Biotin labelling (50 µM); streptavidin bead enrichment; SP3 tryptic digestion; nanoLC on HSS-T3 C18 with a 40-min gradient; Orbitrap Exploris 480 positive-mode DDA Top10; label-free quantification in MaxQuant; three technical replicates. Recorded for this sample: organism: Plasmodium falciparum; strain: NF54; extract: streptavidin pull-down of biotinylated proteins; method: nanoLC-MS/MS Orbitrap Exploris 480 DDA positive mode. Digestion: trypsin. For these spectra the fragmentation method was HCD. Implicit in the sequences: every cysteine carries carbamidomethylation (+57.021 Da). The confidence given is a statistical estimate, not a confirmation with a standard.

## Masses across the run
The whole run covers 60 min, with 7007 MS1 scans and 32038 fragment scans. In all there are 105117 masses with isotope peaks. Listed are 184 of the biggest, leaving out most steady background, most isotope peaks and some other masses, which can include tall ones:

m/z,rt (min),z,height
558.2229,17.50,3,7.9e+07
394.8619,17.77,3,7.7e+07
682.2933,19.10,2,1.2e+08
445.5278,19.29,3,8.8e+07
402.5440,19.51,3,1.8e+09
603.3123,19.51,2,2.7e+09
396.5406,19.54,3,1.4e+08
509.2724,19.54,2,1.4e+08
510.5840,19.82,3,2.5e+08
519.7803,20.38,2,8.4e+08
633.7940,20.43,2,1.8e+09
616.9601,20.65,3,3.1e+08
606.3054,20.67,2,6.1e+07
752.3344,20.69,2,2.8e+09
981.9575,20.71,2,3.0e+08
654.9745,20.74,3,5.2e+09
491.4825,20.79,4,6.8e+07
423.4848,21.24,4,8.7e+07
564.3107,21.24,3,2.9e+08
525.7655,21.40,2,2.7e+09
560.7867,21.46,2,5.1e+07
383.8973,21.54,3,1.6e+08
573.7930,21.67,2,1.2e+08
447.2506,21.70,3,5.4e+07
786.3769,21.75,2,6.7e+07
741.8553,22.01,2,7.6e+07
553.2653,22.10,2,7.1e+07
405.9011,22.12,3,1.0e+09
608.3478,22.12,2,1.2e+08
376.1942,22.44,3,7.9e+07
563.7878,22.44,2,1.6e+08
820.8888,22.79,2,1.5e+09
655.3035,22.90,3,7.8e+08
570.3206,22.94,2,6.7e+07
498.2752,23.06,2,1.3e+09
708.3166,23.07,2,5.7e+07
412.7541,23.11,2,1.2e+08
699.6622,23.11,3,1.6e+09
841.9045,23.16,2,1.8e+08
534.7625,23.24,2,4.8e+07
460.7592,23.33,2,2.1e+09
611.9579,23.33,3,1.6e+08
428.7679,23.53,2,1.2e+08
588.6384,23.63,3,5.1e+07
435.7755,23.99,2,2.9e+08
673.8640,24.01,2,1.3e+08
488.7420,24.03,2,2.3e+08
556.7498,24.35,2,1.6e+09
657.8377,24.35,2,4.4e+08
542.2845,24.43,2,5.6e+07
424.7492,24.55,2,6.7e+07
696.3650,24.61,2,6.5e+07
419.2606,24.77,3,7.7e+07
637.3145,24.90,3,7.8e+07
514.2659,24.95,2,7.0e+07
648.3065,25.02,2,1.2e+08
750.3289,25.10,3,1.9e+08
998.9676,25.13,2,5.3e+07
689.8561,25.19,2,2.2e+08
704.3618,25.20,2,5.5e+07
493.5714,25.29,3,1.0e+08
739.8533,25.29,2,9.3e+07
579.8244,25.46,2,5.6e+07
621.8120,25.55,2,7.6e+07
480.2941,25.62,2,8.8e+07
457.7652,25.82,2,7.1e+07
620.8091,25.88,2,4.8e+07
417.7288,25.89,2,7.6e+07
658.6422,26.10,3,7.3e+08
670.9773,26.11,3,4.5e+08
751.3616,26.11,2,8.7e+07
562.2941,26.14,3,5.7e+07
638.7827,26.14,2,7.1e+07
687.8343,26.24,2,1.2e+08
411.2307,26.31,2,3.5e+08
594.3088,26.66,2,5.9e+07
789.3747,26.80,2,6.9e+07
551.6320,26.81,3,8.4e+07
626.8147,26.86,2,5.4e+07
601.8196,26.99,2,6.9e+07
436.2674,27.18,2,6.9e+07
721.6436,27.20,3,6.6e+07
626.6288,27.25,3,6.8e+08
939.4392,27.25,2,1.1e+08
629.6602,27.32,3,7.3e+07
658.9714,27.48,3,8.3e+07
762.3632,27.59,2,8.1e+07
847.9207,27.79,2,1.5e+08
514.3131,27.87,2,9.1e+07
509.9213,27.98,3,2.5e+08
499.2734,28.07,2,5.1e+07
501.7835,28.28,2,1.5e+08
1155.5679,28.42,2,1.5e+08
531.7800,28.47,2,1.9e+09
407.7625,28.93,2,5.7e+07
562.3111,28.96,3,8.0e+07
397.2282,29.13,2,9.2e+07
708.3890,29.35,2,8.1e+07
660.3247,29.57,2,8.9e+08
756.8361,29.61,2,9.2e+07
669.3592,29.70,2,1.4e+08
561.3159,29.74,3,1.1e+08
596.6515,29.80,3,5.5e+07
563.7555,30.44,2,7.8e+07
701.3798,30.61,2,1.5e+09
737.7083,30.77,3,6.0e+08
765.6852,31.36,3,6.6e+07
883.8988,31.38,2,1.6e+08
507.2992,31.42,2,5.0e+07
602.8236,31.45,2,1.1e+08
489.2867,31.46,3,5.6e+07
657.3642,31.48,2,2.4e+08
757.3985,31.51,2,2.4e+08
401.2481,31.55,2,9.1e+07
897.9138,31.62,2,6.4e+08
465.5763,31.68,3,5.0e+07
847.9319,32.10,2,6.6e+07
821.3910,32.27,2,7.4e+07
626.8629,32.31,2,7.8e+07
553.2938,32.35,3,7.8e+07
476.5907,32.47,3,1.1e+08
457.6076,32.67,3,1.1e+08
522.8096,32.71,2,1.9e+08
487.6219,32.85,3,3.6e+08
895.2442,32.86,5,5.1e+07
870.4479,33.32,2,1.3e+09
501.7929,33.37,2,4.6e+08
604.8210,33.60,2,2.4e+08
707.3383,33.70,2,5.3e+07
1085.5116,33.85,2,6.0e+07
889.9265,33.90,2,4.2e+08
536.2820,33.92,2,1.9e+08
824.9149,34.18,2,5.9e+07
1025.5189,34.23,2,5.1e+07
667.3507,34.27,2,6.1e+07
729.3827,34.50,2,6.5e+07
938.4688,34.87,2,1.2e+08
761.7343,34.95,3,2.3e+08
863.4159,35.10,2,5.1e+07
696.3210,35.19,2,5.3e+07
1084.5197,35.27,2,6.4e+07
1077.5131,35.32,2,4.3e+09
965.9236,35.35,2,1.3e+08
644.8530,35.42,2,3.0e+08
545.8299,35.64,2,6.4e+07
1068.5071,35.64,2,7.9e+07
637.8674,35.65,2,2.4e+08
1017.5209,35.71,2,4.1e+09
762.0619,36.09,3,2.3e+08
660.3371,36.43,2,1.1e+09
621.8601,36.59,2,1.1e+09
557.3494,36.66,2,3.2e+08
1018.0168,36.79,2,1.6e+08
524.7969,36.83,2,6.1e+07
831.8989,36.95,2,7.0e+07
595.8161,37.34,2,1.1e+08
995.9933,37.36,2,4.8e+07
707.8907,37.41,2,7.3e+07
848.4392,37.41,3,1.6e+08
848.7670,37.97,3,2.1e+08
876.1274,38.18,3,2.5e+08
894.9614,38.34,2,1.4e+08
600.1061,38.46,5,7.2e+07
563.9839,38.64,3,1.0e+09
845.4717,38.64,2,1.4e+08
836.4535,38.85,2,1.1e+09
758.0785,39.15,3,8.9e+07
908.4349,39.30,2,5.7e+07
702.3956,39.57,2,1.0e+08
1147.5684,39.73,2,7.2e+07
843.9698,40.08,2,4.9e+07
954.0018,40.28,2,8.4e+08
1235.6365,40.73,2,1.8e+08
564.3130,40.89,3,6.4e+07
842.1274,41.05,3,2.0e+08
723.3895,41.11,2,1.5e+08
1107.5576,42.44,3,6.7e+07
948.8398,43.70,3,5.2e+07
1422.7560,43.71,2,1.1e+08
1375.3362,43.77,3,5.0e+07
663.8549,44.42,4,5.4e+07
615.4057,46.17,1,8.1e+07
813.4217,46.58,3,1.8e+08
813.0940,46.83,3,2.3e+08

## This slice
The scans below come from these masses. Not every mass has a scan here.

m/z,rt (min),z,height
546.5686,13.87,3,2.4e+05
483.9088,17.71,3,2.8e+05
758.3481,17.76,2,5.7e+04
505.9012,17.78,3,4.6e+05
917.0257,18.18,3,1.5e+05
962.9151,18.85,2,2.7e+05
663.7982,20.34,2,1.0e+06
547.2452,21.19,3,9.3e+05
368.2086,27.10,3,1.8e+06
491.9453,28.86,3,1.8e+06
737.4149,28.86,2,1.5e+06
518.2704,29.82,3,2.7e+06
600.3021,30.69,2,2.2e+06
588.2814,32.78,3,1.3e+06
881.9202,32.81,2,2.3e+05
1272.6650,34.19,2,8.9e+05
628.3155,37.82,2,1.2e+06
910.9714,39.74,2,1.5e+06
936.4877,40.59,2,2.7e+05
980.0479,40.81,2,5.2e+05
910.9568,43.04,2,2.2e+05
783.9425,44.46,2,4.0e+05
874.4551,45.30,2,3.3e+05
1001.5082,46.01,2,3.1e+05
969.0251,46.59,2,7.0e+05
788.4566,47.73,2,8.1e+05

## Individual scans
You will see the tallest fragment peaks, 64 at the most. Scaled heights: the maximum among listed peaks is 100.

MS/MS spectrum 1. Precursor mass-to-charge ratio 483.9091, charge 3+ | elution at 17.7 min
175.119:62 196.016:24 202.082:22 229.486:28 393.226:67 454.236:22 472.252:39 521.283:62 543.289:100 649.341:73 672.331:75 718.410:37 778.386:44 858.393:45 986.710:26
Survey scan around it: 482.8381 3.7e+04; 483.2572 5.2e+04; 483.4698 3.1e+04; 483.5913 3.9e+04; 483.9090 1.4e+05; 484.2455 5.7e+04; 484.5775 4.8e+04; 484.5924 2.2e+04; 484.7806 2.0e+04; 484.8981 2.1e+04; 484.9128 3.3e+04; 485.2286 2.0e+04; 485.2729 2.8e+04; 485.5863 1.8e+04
Ion assignments:
| m/z | ion |
|---|---|
| 175.12 | y_1 +R |
| 393.23 | y_3 +FA |
| 521.28 | y_4 +Q |
| 649.34 | y_6 +GA |
| 778.39 | y_7 +E |
| 472.25 | b_4 |
| 543.29 | b_5 +A |
| 672.33 | b_6 +E |
| 858.39 | b_8 +EG |
| 454.24 | b_4-H2O |
Shortlist:
* REVSAEEGAQFAR	99%

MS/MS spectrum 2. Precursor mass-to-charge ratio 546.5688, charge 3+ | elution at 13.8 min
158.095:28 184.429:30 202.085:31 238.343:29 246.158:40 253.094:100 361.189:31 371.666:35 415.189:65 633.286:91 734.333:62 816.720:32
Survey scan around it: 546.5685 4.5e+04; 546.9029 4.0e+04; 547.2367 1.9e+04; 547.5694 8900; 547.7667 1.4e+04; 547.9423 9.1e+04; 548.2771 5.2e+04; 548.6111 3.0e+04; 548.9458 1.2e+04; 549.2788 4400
Ion assignments:
| m/z | ion |
|---|---|
| 246.16 | y_2 +AR |
| 633.29 | y_5 +EEE |
| 734.33 | y_6 +T |
| 253.09 | b_2 +DH |
| 158.10 | y_1-NH3 |
Shortlist:
* DHYKDNMTEEEAR	90%

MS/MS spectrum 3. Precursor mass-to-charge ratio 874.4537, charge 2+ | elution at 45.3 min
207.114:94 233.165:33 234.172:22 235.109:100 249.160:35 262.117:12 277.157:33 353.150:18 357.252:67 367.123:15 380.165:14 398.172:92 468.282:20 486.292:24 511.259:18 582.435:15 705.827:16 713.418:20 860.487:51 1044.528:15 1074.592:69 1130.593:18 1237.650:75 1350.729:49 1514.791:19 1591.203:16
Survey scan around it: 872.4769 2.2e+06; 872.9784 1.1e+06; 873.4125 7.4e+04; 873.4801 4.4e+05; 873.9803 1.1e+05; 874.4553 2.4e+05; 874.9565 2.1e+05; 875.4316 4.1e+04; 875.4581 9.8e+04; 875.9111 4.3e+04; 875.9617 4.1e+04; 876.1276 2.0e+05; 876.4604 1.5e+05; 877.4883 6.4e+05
Ion assignments:
| m/z | ion |
|---|---|
| 357.25 | y_3 +PIK |
| 486.29 | y_4 +E |
| 713.42 | y_6 +NI |
| 860.49 | y_7 +F |
| 1074.59 | y_9 +DV |
| 1237.65 | y_10 +Y |
| 1350.73 | y_11 +L |
| 235.11 | b_2 +SF |
| 398.17 | b_3 +Y |
| 511.26 | b_4 +L |
| 468.28 | y_4-H2O |
| 380.17 | b_3-H2O |
| 207.11 | a_2 |
| 249.16 | internal-YL-CO |
| 262.12 | internal-FN |
| 277.16 | internal-YL |
Shortlist:
* SFYLYDVFNIEPIK	99%

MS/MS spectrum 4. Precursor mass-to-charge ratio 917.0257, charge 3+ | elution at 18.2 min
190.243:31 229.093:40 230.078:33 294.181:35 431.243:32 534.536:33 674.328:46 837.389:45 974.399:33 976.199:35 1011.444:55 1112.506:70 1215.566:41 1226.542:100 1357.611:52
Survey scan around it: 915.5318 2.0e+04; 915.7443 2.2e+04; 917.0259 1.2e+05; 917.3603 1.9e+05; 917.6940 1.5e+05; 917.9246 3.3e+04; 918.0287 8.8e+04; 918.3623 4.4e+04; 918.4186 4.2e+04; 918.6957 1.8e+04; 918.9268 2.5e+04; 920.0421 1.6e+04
Ion assignments:
| m/z | ion |
|---|---|
| 294.18 | y_2 +FK |
| 431.24 | y_3 +H |
| 674.33 | y_5 +NE |
| 837.39 | y_6 +Y |
| 1011.44 | y_8 +SS |
| 1112.51 | y_9 +T |
| 1226.54 | y_10 +N |
| 974.40 | y_16++ |
| 229.09 | internal-NN |
| 230.08 | internal-DN |
Shortlist:
* EDTNNNNCSDNNMNTSSYNEHFK	90%

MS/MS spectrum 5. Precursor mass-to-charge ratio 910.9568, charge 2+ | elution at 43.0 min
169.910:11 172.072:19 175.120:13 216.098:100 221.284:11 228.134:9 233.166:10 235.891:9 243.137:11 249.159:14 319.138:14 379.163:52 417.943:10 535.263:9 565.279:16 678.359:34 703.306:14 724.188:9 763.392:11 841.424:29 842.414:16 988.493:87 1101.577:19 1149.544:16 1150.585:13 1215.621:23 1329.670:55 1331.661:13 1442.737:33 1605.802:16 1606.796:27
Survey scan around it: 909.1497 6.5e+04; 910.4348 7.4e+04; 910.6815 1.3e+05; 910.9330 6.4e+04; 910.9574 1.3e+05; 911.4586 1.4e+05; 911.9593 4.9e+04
Ion assignments:
| m/z | ion |
|---|---|
| 175.12 | y_1 +R |
| 565.28 | y_4 +FNE |
| 678.36 | y_5 +L |
| 841.42 | y_6 +Y |
| 988.49 | y_7 +F |
| 1101.58 | y_8 +I |
| 1215.62 | y_9 +N |
| 1329.67 | y_10 +N |
| 1442.74 | y_11 +I |
| 1605.80 | y_12 +Y |
| 216.10 | b_2 +SQ |
| 379.16 | b_3 +Y |
| 703.31 | b_6-NH3 |
| 228.13 | internal-IN |
| 1606.80 | y_12 isotope |
Shortlist:
* SQYINNIFYLFNER	99%

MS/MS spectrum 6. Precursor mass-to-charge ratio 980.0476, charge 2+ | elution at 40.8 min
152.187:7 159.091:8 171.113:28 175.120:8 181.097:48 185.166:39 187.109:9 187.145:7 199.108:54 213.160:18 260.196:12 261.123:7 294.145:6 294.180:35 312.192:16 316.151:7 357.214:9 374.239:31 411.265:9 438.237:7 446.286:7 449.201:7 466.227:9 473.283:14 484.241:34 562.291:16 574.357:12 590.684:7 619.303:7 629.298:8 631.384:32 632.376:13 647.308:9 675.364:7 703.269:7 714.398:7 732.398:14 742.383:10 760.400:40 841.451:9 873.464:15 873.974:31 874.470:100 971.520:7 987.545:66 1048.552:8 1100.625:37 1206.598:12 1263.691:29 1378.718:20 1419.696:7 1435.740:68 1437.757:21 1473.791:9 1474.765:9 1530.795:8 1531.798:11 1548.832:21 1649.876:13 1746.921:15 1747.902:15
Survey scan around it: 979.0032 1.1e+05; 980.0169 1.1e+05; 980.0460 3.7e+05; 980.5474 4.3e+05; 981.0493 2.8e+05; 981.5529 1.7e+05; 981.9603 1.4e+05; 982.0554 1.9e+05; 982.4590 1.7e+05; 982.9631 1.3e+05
Ion assignments:
| m/z | ion |
|---|---|
| 260.20 | y_2 +LK |
| 374.24 | y_3 +N |
| 574.36 | y_5 +SI |
| 631.38 | y_6 +G |
| 874.47 | y_8 +NE |
| 987.55 | y_9 +I |
| 1100.63 | y_10 +L |
| 1263.69 | y_11 +Y |
| 1378.72 | y_12 +D |
| 1435.74 | y_13 +G |
| 1548.83 | y_14 +L |
| 1649.88 | y_15 +T |
| 1746.92 | y_16 +P |
| 873.97 | y_16++ |
| 213.16 | b_2 +VL |
| 411.27 | b_4 +PT |
| 357.21 | y_3-NH3 |
| 1530.80 | y_14-H2O |
| 1531.80 | y_14-NH3 |
| 841.45 | b_8-H2O |
| 185.17 | a_2 |
| 971.52 | precursor-NH3++ |
| 171.11 | internal-LG |
| 181.10 | internal-PT-H2O |
| 199.11 | internal-PT |
| 294.18 | internal-LPT-H2O |
| 312.19 | internal-LPT |
| 449.20 | internal-LGDY |
| 484.24 | internal-PTLGD |
| 647.31 | internal-PTLGDY |
Shortlist:
* VLPTLGDYLINEGSINLK	99%

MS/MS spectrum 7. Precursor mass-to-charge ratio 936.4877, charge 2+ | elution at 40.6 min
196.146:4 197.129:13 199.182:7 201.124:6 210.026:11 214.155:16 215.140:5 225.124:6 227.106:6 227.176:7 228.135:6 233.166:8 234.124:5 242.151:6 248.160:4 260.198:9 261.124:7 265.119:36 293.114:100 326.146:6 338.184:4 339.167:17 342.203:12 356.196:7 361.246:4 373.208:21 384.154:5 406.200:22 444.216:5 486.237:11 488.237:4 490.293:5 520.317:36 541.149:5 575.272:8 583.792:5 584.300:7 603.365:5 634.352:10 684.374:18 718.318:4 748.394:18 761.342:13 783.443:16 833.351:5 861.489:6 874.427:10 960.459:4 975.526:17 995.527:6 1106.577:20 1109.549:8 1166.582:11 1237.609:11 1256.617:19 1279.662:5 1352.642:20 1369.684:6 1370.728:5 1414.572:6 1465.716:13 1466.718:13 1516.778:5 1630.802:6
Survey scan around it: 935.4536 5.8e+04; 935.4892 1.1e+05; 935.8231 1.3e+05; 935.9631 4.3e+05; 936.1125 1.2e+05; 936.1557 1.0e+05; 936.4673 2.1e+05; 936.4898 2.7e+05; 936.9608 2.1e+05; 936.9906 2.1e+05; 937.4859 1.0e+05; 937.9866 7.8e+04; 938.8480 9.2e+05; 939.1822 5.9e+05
Ion assignments:
| m/z | ion |
|---|---|
| 248.16 | y_2 +TK |
| 361.25 | y_3 +I |
| 490.29 | y_4 +E |
| 603.37 | y_5 +L |
| 1109.55 | y_9 |
| 1256.62 | y_10 +F |
| 1369.68 | y_11 +I |
| 1516.78 | y_12 +F |
| 1630.80 | y_13 +N |
| 242.15 | b_2 +QI |
| 356.20 | b_3 +N |
| 225.12 | b_2-NH3 |
| 338.18 | b_3-H2O |
| 339.17 | b_3-NH3 |
| 486.24 | b_4-NH3 |
| 214.16 | a_2 |
Shortlist:
* QINFIFDNNYLEITK	99%
Likely interfering peptide: YEILDMMNINNPYIK (2+, m/z 935.96): y_2 260.20, b_2 293.11, b_3 406.20, y_4 520.32, y_5 634.35, y_7 861.49, y_8 975.53, y_10 1237.61, y_11 1352.64, y_12 1465.72

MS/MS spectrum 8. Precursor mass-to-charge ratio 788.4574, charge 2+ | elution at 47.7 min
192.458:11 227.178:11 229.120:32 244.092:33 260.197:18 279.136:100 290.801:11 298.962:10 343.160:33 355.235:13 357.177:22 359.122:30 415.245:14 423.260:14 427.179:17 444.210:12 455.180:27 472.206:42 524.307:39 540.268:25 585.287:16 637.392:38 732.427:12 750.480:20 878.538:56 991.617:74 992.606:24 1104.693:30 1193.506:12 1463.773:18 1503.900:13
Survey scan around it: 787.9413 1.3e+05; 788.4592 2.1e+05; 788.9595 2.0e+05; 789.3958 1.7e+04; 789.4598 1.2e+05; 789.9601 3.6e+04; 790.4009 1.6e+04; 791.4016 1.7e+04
Ion assignments:
| m/z | ion |
|---|---|
| 260.20 | y_2 +LK |
| 423.26 | y_3 +Y |
| 524.31 | y_4 +T |
| 637.39 | y_5 +L |
| 750.48 | y_6 +I |
| 878.54 | y_7 +Q |
| 991.62 | y_8 +I |
| 1104.69 | y_9 +L |
| 229.12 | b_2 +ID |
| 343.16 | b_3 +N |
| 472.21 | b_4 +E |
| 585.29 | b_5 +L |
| 455.18 | b_4-NH3 |
| 444.21 | a_4 |
| 244.09 | internal-NE |
| 355.24 | internal-LIQ |
| 357.18 | internal-NEL |
| 359.12 | internal-DNE |
Shortlist:
* IDNELIQILTYLK	99%

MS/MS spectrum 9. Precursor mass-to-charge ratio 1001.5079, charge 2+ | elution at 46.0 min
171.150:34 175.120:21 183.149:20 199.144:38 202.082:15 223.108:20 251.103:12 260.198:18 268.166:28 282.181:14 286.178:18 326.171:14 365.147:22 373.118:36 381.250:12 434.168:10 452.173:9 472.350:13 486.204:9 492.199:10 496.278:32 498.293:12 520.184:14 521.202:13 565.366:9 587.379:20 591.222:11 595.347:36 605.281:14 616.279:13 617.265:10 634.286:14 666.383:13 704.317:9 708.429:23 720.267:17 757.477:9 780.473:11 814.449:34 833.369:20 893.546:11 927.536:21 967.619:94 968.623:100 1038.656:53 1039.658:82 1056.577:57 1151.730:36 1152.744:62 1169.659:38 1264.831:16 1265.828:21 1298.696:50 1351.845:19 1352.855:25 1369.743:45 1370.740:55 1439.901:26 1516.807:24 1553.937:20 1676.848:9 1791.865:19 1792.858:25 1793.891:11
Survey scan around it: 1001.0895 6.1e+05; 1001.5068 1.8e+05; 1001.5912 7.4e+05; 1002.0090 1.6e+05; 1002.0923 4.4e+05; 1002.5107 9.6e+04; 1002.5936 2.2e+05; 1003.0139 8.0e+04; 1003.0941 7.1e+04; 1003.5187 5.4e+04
Ion assignments:
| m/z | ion |
|---|---|
| 175.12 | y_1 +R |
| 814.45 | y_6 |
| 927.54 | y_7 +I |
| 1056.58 | y_8 +E |
| 1169.66 | y_9 +I |
| 1298.70 | y_10 +E |
| 1369.74 | y_11 +A |
| 1516.81 | y_12 +F |
| 1676.85 | y_13 +C |
| 1791.87 | y_14 +D |
| 326.17 | b_3 +LPD |
| 486.20 | b_4 +C |
| 704.32 | b_6 +FA |
| 183.15 | a_2 |
| 373.12 | internal-PDC |
| 591.22 | internal-PDCFA |
| 720.27 | internal-PDCFAE |
| 1370.74 | y_11 isotope |
| 1792.86 | y_14 isotope |
Shortlist:
* LPDCFAEIEISYYLLR	99%
Likely interfering peptide: VVSYNSSLLAPIAVDVILK (2+, m/z 1001.09): b_2 199.14, y_2 260.20, b_3 286.18, y_4 472.35, y_5 587.38, y_9 967.62, y_10 1038.66, y_12 1264.83

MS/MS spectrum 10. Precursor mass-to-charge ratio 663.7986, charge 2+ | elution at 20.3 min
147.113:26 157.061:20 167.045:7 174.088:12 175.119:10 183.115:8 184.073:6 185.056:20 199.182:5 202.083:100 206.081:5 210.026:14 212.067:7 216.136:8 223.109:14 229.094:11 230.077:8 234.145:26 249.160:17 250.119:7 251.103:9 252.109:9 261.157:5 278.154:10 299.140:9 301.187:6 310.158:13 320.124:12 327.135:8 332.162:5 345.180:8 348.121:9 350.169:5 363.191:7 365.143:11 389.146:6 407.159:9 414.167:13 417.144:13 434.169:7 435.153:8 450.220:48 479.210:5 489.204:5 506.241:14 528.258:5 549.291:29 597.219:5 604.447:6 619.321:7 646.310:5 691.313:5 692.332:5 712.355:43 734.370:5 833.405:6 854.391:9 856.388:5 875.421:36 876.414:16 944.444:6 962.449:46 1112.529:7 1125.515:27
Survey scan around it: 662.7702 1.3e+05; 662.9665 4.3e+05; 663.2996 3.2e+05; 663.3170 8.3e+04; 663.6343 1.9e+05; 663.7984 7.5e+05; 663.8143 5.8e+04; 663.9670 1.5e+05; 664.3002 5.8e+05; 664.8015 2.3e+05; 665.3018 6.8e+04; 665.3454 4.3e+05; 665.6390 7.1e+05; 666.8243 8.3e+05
Ion assignments:
| m/z | ion |
|---|---|
| 147.11 | y_1 +K |
| 234.15 | y_2 +S |
| 363.19 | y_3 +E |
| 450.22 | y_4 +S |
| 549.29 | y_5 +V |
| 712.36 | y_6 +Y |
| 875.42 | y_7 +Y |
| 962.45 | y_8 +S |
| 1125.52 | y_9 +Y |
| 202.08 | b_2 +SN |
| 365.14 | b_3 +Y |
| 216.14 | y_2-H2O |
| 345.18 | y_3-H2O |
| 944.44 | y_8-H2O |
| 184.07 | b_2-H2O |
| 185.06 | b_2-NH3 |
| 348.12 | b_3-NH3 |
| 434.17 | b_4-H2O |
| 435.15 | b_4-NH3 |
| 174.09 | a_2 |
| 223.11 | internal-YS-CO |
| 251.10 | internal-YS |
| 299.14 | internal-YY-CO |
| 327.14 | internal-YY |
| 332.16 | internal-YVS-H2O |
| 350.17 | internal-YVS |
| 414.17 | internal-YSY |
Shortlist:
* SNYSYYVSESK	99%

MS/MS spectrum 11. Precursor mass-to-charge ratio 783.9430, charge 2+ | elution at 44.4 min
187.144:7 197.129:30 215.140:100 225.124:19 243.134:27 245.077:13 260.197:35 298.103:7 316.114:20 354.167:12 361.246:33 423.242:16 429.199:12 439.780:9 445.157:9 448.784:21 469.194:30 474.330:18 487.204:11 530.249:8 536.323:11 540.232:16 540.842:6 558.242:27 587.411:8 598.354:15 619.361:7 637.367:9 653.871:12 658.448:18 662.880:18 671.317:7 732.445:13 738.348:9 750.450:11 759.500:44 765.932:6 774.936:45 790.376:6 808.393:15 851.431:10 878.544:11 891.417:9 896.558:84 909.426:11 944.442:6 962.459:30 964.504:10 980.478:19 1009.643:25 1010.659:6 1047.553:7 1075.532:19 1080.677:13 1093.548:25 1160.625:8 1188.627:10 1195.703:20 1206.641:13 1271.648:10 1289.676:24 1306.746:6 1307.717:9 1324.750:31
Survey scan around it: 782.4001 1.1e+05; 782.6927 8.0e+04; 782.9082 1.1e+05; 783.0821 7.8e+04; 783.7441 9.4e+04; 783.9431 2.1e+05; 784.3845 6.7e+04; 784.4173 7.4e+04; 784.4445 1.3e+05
Ion assignments: no assignments
Shortlist: no confident match

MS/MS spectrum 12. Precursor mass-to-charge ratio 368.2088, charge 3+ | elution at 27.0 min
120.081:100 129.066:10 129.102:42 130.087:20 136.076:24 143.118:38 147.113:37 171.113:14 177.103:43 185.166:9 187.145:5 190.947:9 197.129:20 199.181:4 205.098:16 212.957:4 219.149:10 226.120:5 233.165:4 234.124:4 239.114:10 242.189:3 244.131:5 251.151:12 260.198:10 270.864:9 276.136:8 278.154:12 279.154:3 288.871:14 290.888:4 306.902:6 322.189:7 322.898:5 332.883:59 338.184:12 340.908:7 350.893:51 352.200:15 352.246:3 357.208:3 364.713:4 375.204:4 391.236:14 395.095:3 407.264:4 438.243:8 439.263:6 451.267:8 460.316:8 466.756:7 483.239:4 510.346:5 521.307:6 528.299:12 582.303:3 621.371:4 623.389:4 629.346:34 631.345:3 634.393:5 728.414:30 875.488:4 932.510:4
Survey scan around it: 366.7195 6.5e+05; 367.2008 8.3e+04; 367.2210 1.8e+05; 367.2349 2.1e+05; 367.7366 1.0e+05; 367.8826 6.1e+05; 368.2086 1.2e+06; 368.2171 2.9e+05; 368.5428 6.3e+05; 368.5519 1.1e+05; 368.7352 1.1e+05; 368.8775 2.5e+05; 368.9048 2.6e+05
Ion assignments:
| m/z | ion |
|---|---|
| 147.11 | y_1 +K |
| 278.15 | y_2 +M |
| 391.24 | y_3 +L |
| 528.30 | y_4 +H |
| 629.35 | y_5 +T |
| 728.41 | y_6 +V |
| 364.71 | y_6++ |
| 875.49 | y_7 +F |
| 438.24 | y_7++ |
| 932.51 | y_8 +G |
| 466.76 | y_8++ |
| 171.11 | b_2 +VA |
| 375.20 | b_4 +GF |
| 129.10 | y_1-H2O |
| 130.09 | y_1-NH3 |
| 143.12 | a_2 |
| 276.14 | internal-AGF |
| 338.18 | internal-VTH |
| 352.20 | internal-THL |
| 451.27 | internal-VTHL |
| 483.24 | internal-THLM |
| 120.08 | F immonium |
Shortlist:
* VAGFVTHLMK	99%

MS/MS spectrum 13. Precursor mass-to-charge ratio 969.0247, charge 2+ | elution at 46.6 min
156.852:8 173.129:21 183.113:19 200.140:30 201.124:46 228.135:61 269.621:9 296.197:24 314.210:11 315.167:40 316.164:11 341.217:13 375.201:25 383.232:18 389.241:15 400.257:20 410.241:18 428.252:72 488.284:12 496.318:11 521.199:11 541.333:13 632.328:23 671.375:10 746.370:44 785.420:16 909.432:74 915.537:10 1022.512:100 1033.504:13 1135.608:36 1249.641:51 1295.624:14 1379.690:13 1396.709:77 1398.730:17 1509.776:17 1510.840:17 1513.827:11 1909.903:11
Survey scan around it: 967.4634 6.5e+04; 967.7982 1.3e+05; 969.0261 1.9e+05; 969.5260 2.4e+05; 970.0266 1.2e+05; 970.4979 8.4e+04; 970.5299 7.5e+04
Ion assignments:
| m/z | ion |
|---|---|
| 389.24 | y_3 +IEK |
| 632.33 | y_5 +NE |
| 746.37 | y_6 +N |
| 909.43 | y_7 +Y |
| 1022.51 | y_8 +L |
| 1135.61 | y_9 +I |
| 1249.64 | y_10 +N |
| 1396.71 | y_11 +F |
| 1509.78 | y_12 +I |
| 201.12 | b_2 +IS |
| 314.21 | b_3 +L |
| 428.25 | b_4 +N |
| 541.33 | b_5 +I |
| 915.54 | b_8 +FNI |
| 1379.69 | y_11-NH3 |
| 183.11 | b_2-H2O |
| 296.20 | b_3-H2O |
| 410.24 | b_4-H2O |
| 671.38 | b_6-NH3 |
| 785.42 | b_7-NH3 |
| 173.13 | a_2 |
| 400.26 | a_4 |
| 200.14 | internal-LN-CO |
| 228.14 | internal-LN |
| 315.17 | internal-SLN |
| 341.22 | internal-LNI |
| 375.20 | internal-NIF |
| 488.28 | internal-LNIF |
| 521.20 | internal-YNNE |
Shortlist:
* ISLNIFNILYNNEIEK	99%

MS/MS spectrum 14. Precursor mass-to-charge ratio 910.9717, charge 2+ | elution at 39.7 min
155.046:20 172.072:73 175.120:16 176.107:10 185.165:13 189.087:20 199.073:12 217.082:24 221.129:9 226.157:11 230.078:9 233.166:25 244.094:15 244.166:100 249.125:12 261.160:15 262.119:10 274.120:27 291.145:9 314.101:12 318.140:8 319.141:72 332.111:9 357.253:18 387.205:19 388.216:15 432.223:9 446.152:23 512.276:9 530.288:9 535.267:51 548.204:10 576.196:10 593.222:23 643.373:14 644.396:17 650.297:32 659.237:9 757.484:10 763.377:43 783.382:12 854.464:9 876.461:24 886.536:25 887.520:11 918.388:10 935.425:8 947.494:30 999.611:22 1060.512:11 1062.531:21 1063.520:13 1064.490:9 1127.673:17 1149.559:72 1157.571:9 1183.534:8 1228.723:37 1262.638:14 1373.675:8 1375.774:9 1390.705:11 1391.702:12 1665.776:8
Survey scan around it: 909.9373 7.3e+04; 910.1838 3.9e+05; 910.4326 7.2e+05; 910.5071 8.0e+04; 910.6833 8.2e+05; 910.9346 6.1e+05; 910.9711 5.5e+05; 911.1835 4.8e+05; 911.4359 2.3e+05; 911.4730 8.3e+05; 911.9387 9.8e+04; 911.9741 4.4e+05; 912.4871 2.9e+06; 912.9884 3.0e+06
Ion assignments:
| m/z | ion |
|---|---|
| 244.17 | y_2 +PK |
| 357.25 | y_3 +I |
| 644.40 | y_6 +SSI |
| 757.48 | y_7 +I |
| 886.54 | y_8 +E |
| 999.61 | y_9 +I |
| 1127.67 | y_10 +Q |
| 1228.72 | y_11 +T |
| 1375.77 | y_12 +F |
| 217.08 | b_2 +DT |
| 332.11 | b_3 +D |
| 446.15 | b_4 +N |
| 593.22 | b_5 +F |
| 935.43 | b_8 +TQI |
| 226.16 | y_2-H2O |
| 199.07 | b_2-H2O |
| 314.10 | b_3-H2O |
| 576.20 | b_5-NH3 |
| 918.39 | b_8-NH3 |
| 189.09 | a_2 |
Shortlist:
* DTDNFTQIEISSIIPK	99%
Likely interfering peptide: GNFLFTSESVNEGHPDKICDQISDAILDSCLR (4+, m/z 910.18): b_2 172.07, y_1 175.12, b_3 319.14, b_4 432.22, y_4 535.27, y_5 650.30, y_6 763.38, y_7 876.46, y_9 1062.53, y_10 1149.56, y_11 1262.64, y_12 1390.71

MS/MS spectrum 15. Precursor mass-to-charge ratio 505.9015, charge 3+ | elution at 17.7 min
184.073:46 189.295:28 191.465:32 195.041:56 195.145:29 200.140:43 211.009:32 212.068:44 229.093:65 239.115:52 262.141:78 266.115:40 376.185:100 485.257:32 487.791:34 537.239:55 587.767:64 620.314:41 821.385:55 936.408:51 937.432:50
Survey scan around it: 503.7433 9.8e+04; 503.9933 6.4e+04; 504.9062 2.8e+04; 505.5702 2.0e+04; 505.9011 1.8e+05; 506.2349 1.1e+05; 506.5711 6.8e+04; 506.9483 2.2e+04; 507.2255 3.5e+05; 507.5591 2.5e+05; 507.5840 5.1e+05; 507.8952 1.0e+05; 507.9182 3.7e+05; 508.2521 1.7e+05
Ion assignments:
| m/z | ion |
|---|---|
| 262.14 | y_2 +DK |
| 376.19 | y_3 +N |
| 620.31 | y_5 +IM |
| 821.39 | y_7 +SN |
| 936.41 | y_8 +D |
| 537.24 | y_9++ +H |
| 587.77 | y_10++ +T |
| 229.09 | b_2 +NN |
| 212.07 | b_2-NH3 |
| 239.12 | internal-TH |
Shortlist:
* NNITHDSNIMNDK	99%

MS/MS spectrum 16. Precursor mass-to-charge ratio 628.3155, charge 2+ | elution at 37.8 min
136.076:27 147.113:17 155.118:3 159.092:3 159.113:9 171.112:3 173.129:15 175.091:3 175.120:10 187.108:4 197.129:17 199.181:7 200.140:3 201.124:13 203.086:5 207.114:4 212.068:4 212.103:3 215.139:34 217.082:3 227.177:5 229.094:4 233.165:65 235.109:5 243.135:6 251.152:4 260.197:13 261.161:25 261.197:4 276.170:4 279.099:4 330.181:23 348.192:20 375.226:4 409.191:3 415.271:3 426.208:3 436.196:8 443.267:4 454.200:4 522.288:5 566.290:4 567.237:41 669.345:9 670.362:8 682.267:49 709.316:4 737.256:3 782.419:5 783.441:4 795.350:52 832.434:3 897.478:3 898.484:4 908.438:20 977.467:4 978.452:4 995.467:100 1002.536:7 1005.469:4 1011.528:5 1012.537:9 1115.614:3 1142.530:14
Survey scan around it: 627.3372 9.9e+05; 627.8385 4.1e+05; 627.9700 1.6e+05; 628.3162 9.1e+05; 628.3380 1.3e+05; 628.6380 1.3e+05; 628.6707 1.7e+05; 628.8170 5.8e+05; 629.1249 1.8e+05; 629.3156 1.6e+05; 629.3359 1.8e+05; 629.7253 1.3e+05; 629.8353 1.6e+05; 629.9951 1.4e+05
Ion assignments:
| m/z | ion |
|---|---|
| 175.12 | y_1 +R |
| 276.17 | y_2 +T |
| 436.20 | y_3 +C |
| 567.24 | y_4 +M |
| 682.27 | y_5 +D |
| 795.35 | y_6 +L |
| 908.44 | y_7 +L |
| 995.47 | y_8 +S |
| 1142.53 | y_9 +F |
| 261.16 | b_2 +LF |
| 348.19 | b_3 +S |
| 977.47 | y_8-H2O |
| 978.45 | y_8-NH3 |
| 330.18 | b_3-H2O |
| 443.27 | b_4-H2O |
| 233.17 | a_2 |
| 173.13 | internal-SL-CO |
| 199.18 | internal-LL-CO |
| 201.12 | internal-SL |
| 207.11 | internal-FS-CO |
| 227.18 | internal-LL |
| 235.11 | internal-FS |
Shortlist:
* LFSLLDMCTR	99%

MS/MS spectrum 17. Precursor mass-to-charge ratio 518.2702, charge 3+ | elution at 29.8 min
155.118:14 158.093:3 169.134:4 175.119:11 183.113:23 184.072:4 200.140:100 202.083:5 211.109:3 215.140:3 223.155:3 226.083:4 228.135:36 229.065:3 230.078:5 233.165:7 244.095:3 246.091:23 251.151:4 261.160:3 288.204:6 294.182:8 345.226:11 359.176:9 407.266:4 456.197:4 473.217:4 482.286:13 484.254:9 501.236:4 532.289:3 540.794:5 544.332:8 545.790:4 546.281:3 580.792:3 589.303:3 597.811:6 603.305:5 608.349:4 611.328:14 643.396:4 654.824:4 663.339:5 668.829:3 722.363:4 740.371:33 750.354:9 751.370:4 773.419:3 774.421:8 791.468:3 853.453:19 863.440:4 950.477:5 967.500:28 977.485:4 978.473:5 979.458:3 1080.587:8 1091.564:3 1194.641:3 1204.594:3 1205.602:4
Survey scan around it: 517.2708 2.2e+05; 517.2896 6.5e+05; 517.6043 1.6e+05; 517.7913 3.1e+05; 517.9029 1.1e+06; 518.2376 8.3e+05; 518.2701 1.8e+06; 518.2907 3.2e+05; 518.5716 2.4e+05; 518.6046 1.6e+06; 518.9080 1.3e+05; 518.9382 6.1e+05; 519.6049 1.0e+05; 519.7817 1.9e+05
Ion assignments:
| m/z | ion |
|---|---|
| 175.12 | y_1 +R |
| 288.20 | y_2 +L |
| 345.23 | y_3 +G |
| 482.29 | y_4 +H |
| 611.33 | y_5 +E |
| 740.37 | y_6 +E |
| 853.45 | y_7 +I |
| 967.50 | y_8 +N |
| 484.25 | y_8++ |
| 1080.59 | y_9 +L |
| 540.79 | y_9++ |
| 597.81 | y_10++ +N |
| 663.34 | y_11++ +M |
| 228.14 | b_2 +NL |
| 359.18 | b_3 +M |
| 473.22 | b_4 +N |
| 158.09 | y_1-NH3 |
| 722.36 | y_6-H2O |
| 950.48 | y_8-NH3 |
| 589.30 | y_10-NH3++ |
| 654.82 | y_11-NH3++ |
| 211.11 | b_2-NH3 |
| 456.20 | b_4-NH3 |
| 200.14 | a_2 |
| 246.09 | internal-MN |
Shortlist:
* NLMNLNIEEHGLR	99%

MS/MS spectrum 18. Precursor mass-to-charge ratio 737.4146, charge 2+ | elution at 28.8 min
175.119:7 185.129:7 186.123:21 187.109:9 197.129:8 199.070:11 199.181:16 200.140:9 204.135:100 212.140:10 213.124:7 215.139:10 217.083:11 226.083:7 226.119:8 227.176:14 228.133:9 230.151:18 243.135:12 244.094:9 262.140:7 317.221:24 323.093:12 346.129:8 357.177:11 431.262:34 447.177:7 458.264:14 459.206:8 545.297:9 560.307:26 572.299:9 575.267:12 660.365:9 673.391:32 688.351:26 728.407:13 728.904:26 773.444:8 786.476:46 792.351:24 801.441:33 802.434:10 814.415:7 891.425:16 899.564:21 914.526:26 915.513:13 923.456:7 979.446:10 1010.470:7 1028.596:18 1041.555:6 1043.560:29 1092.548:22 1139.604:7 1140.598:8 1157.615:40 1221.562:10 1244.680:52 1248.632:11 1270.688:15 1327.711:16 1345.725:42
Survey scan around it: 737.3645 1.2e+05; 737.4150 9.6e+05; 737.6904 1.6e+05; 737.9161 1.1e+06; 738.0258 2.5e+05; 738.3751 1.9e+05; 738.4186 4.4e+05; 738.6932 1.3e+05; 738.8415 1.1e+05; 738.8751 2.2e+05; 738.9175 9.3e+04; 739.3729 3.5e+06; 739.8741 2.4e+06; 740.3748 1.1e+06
Ion assignments:
| m/z | ion |
|---|---|
| 204.14 | y_2 +GK |
| 317.22 | y_3 +I |
| 431.26 | y_4 +N |
| 560.31 | y_5 +E |
| 673.39 | y_6 +L |
| 786.48 | y_7 +L |
| 899.56 | y_8 +I |
| 1028.60 | y_9 +E |
| 1244.68 | y_11 +SE |
| 1345.73 | y_12 +T |
| 230.15 | b_2 +KT |
| 575.27 | b_5 +SEE |
| 688.35 | b_6 +I |
| 801.44 | b_7 +L |
| 914.53 | b_8 +L |
| 1043.56 | b_9 +E |
| 1157.62 | b_10 +N |
| 1270.69 | b_11 +I |
| 1327.71 | b_12 +G |
| 186.12 | y_2-H2O |
| 187.11 | y_2-NH3 |
| 212.14 | b_2-H2O |
| 213.12 | b_2-NH3 |
| 1139.60 | b_10-H2O |
| 1140.60 | b_10-NH3 |
| 773.44 | a_7 |
| 728.41 | precursor-H2O++ |
| 728.90 | precursor-NH3++ |
| 199.07 | internal-SE-H2O |
| 199.18 | internal-IL-CO |
| 200.14 | internal-NI-CO |
| 215.14 | internal-EI-CO |
| 217.08 | internal-SE |
| 226.08 | internal-EN-H2O |
| 227.18 | internal-IL |
| 228.13 | internal-NI |
| 243.14 | internal-EI |
| 244.09 | internal-EN |
| 346.13 | internal-SEE |
| 357.18 | internal-LEN |
| 447.18 | internal-TSEE |
Shortlist:
* KTSEEILLENIGK	99%
Likely interfering peptide: KYDLENSELEVVSCSPVDK (3+, m/z 737.69): y_2 262.14, y_4 458.26, y_5 545.30, y_8 891.43, b_8 979.45, b_10 1221.56

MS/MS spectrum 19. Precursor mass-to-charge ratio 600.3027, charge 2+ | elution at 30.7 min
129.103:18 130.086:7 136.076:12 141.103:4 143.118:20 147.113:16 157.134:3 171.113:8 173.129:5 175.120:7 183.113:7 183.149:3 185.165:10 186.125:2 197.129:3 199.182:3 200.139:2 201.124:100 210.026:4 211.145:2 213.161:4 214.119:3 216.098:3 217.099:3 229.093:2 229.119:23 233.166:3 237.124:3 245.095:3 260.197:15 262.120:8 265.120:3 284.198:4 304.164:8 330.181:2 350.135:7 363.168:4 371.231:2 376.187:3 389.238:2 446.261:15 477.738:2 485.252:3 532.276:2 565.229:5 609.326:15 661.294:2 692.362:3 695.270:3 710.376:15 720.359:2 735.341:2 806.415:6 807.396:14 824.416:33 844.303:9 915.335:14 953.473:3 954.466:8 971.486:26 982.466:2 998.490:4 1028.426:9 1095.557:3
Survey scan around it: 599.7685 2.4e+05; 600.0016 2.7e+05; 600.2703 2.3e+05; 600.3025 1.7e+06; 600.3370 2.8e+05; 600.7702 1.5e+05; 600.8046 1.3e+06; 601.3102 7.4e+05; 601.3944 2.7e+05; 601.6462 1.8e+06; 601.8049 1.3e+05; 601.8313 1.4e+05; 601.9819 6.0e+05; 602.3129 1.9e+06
Ion assignments:
| m/z | ion |
|---|---|
| 147.11 | y_1 +K |
| 260.20 | y_2 +I |
| 389.24 | y_3 +E |
| 446.26 | y_4 +G |
| 609.33 | y_5 +Y |
| 710.38 | y_6 +T |
| 824.42 | y_7 +N |
| 971.49 | y_8 +F |
| 229.12 | b_2 +DL |
| 376.19 | b_3 +F |
| 129.10 | y_1-H2O |
| 130.09 | y_1-NH3 |
| 371.23 | y_3-H2O |
| 692.36 | y_6-H2O |
| 807.40 | y_7-NH3 |
| 953.47 | y_8-H2O |
| 954.47 | y_8-NH3 |
| 477.74 | y_8-NH3++ |
| 201.12 | a_2 |
| 216.10 | internal-NT |
| 237.12 | internal-TY-CO |
| 262.12 | internal-FN |
| 265.12 | internal-TY |
| 350.14 | internal-YGE |
| 363.17 | internal-FNT |
| 136.08 | Y immonium |
Shortlist:
* DLFNTYGEIK	99%

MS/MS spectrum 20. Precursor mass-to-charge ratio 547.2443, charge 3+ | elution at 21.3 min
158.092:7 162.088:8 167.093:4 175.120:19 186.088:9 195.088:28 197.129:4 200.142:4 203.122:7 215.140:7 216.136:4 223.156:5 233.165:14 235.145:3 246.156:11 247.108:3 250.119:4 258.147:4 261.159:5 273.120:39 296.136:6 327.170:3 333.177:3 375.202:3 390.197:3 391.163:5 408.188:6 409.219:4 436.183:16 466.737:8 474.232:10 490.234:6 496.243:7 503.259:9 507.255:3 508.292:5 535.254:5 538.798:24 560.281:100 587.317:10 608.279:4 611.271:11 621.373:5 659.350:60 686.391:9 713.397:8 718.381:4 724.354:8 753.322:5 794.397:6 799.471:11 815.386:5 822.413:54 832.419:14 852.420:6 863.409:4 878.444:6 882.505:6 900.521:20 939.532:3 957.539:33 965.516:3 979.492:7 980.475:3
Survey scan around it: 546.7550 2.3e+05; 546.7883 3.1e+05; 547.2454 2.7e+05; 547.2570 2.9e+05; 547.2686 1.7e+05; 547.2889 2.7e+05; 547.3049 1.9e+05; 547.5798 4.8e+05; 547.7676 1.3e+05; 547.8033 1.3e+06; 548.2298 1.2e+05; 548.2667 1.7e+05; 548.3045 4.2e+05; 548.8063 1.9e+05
Ion assignments:
| m/z | ion |
|---|---|
| 333.18 | y_3 +GEK |
| 167.09 | y_3++ |
| 496.24 | y_4 +Y |
| 611.27 | y_5 +D |
| 724.35 | y_6 +L |
| 753.32 | b_6 |
| 258.15 | y_2-H2O |
| 200.14 | a_2 |
Shortlist:
* NLHCNNYLDYGEK	90%
Likely interfering peptide: HGTLVLPSDR (2+, m/z 547.80): y_1 175.12, b_2 195.09, b_3 296.14, b_4 409.22, y_4 474.23, b_5 508.29, y_5 587.32, b_6 621.37, y_6 686.39, y_7 799.47, y_8 900.52, y_9 957.54

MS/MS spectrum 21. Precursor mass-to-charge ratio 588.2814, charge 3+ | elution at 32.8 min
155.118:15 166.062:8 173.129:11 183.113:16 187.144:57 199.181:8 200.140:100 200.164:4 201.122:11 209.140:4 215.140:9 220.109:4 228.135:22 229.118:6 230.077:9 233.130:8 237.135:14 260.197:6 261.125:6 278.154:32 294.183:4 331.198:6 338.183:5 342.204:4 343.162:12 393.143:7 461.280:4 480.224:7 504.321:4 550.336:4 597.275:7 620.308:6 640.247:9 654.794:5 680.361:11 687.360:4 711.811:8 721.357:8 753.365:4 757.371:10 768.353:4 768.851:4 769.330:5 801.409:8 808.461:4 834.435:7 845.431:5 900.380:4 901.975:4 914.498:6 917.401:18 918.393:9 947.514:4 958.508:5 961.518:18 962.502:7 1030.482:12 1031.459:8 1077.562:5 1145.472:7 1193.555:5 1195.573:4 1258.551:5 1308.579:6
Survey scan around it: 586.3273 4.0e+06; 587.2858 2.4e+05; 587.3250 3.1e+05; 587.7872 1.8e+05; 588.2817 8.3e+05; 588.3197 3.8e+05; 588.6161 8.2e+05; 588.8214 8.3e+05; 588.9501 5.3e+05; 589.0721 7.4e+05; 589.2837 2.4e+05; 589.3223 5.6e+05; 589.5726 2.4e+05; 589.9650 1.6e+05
Ion assignments:
| m/z | ion |
|---|---|
| 278.15 | y_2 +MK |
| 620.31 | y_5 +NLD |
| 757.37 | y_6 +H |
| 917.40 | y_7 +C |
| 1030.48 | y_8 +I |
| 1193.56 | y_9 +Y |
| 597.28 | y_9++ |
| 1308.58 | y_10 +D |
| 654.79 | y_10++ |
| 711.81 | y_11++ +N |
| 768.35 | y_12++ +I |
| 228.14 | b_2 +NI |
| 261.13 | y_2-NH3 |
| 900.38 | y_7-NH3 |
| 200.14 | a_2 |
| 343.16 | internal-IND |
| 393.14 | internal-NDY |
| 480.22 | internal-HNLD |
| 768.85 | y_12++ isotope |
Shortlist:
* NIINDYICHNLDMK	99%
Likely interfering peptide: VHTVLISTQHAEDIKYEQLK (4+, m/z 588.82): b_2 237.14, y_2 260.20, b_3 338.18, b_5 550.34, y_5 680.36, y_6 808.46

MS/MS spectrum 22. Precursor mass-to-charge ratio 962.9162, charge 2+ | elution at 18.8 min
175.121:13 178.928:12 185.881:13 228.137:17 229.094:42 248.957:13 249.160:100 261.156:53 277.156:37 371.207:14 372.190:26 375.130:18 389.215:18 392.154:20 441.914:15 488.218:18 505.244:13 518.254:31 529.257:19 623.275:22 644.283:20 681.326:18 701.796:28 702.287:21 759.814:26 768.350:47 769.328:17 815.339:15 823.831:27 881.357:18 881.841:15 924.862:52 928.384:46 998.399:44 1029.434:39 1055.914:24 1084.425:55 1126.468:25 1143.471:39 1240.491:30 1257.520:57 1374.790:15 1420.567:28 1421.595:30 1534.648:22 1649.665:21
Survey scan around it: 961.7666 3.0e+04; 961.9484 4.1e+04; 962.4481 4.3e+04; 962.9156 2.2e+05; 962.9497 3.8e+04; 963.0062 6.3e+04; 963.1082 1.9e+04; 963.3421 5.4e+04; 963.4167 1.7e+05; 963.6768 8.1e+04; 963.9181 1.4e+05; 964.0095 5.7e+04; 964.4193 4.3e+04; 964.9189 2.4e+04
Ion assignments:
| m/z | ion |
|---|---|
| 261.16 | y_2 +NK |
| 389.22 | y_3 +Q |
| 518.25 | y_4 +E |
| 681.33 | y_5 +Y |
| 768.35 | y_6 +S |
| 928.38 | y_7 +C |
| 1029.43 | y_8 +T |
| 1143.47 | y_9 +N |
| 1257.52 | y_10 +N |
| 1420.57 | y_11 +Y |
| 1534.65 | y_12 +N |
| 277.16 | b_2 +YL |
| 505.24 | b_4 +NN |
| 371.21 | y_3-H2O |
| 372.19 | y_3-NH3 |
| 1126.47 | y_9-NH3 |
| 1240.49 | y_10-NH3 |
| 701.80 | y_11-H2O++ |
| 702.29 | y_11-NH3++ |
| 488.22 | b_4-NH3 |
| 249.16 | a_2 |
| 228.14 | internal-LN |
| 229.09 | internal-NN |
Shortlist:
* YLNNYNNTCSYEQNK	99%

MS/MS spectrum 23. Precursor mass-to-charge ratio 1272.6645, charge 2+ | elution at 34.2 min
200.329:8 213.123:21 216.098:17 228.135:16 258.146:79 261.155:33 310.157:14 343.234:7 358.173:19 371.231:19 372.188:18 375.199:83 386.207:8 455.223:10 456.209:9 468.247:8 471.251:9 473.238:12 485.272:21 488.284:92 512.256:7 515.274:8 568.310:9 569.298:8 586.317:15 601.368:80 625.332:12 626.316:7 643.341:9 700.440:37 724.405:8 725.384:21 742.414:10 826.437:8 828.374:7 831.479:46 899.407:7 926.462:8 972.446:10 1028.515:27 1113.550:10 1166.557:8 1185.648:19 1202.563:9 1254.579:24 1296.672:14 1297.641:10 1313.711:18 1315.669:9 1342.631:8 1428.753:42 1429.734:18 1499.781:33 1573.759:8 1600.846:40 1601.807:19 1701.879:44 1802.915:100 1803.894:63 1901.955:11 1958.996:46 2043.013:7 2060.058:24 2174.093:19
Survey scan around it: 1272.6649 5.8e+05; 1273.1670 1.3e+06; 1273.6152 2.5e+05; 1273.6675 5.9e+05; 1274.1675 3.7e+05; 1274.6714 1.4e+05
Ion assignments:
| m/z | ion |
|---|---|
| 261.16 | y_2 +NK |
| 375.20 | y_3 +N |
| 488.28 | y_4 +I |
| 601.37 | y_5 +I |
| 700.44 | y_6 +V |
| 831.48 | y_7 +M |
| 1185.65 | y_8 +K[Biotin] |
| 1313.71 | y_9 +Q |
| 1428.75 | y_10 +D |
| 1499.78 | y_11 +A |
| 1600.85 | y_12 +T |
| 1701.88 | y_13 +T |
| 1802.92 | y_14 +T |
| 1901.96 | y_15 +V |
| 1959.00 | y_16 +G |
| 2060.06 | y_17 +T |
| 2174.09 | y_18 +N |
| 258.15 | b_3 +SAV |
| 371.23 | b_4 +I |
| 485.27 | b_5 +N |
| 586.32 | b_6 +T |
| 643.34 | b_7 +G |
| 742.41 | b_8 +V |
| 358.17 | y_3-NH3 |
| 471.25 | y_4-NH3 |
| 1296.67 | y_9-NH3 |
| 2043.01 | y_17-NH3 |
| 468.25 | b_5-NH3 |
| 568.31 | b_6-H2O |
| 569.30 | b_6-NH3 |
| 625.33 | b_7-H2O |
| 626.32 | b_7-NH3 |
| 724.41 | b_8-H2O |
| 725.38 | b_8-NH3 |
| 826.44 | b_9-NH3 |
| 1028.52 | b_11-NH3 |
| 1342.63 | b_14-NH3 |
| 343.23 | a_4 |
| 216.10 | internal-NT |
| 228.14 | internal-IN |
| 372.19 | internal-NTGV |
| 386.21 | internal-INTG |
Shortlist:
* SAVINTGVTTTADQK[Biotin]MVIINNK	90%

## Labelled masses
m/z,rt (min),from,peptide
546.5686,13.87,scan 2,DHYKDNMTEEEAR
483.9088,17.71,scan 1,REVSAEEGAQFAR
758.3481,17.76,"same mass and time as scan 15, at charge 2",NNITHDSNIMNDK
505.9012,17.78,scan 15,NNITHDSNIMNDK
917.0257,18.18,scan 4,EDTNNNNCSDNNMNTSSYNEHFK
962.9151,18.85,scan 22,YLNNYNNTCSYEQNK
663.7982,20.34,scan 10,SNYSYYVSESK
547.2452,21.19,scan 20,NLHCNNYLDYGEK
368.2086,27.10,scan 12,VAGFVTHLMK
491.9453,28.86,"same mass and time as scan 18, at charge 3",KTSEEILLENIGK
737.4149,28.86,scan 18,KTSEEILLENIGK
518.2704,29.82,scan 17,NLMNLNIEEHGLR
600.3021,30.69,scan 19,DLFNTYGEIK
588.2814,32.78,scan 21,NIINDYICHNLDMK
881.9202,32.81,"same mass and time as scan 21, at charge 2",NIINDYICHNLDMK
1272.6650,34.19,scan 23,SAVINTGVTTTADQK[Biotin]MVIINNK
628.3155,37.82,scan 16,LFSLLDMCTR
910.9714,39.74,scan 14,DTDNFTQIEISSIIPK
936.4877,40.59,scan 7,QINFIFDNNYLEITK
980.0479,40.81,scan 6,VLPTLGDYLINEGSINLK
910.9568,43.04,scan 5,SQYINNIFYLFNER
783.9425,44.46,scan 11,not assigned
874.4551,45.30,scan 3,SFYLYDVFNIEPIK
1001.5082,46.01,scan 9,LPDCFAEIEISYYLLR
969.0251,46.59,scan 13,ISLNIFNILYNNEIEK
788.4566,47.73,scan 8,IDNELIQILTYLK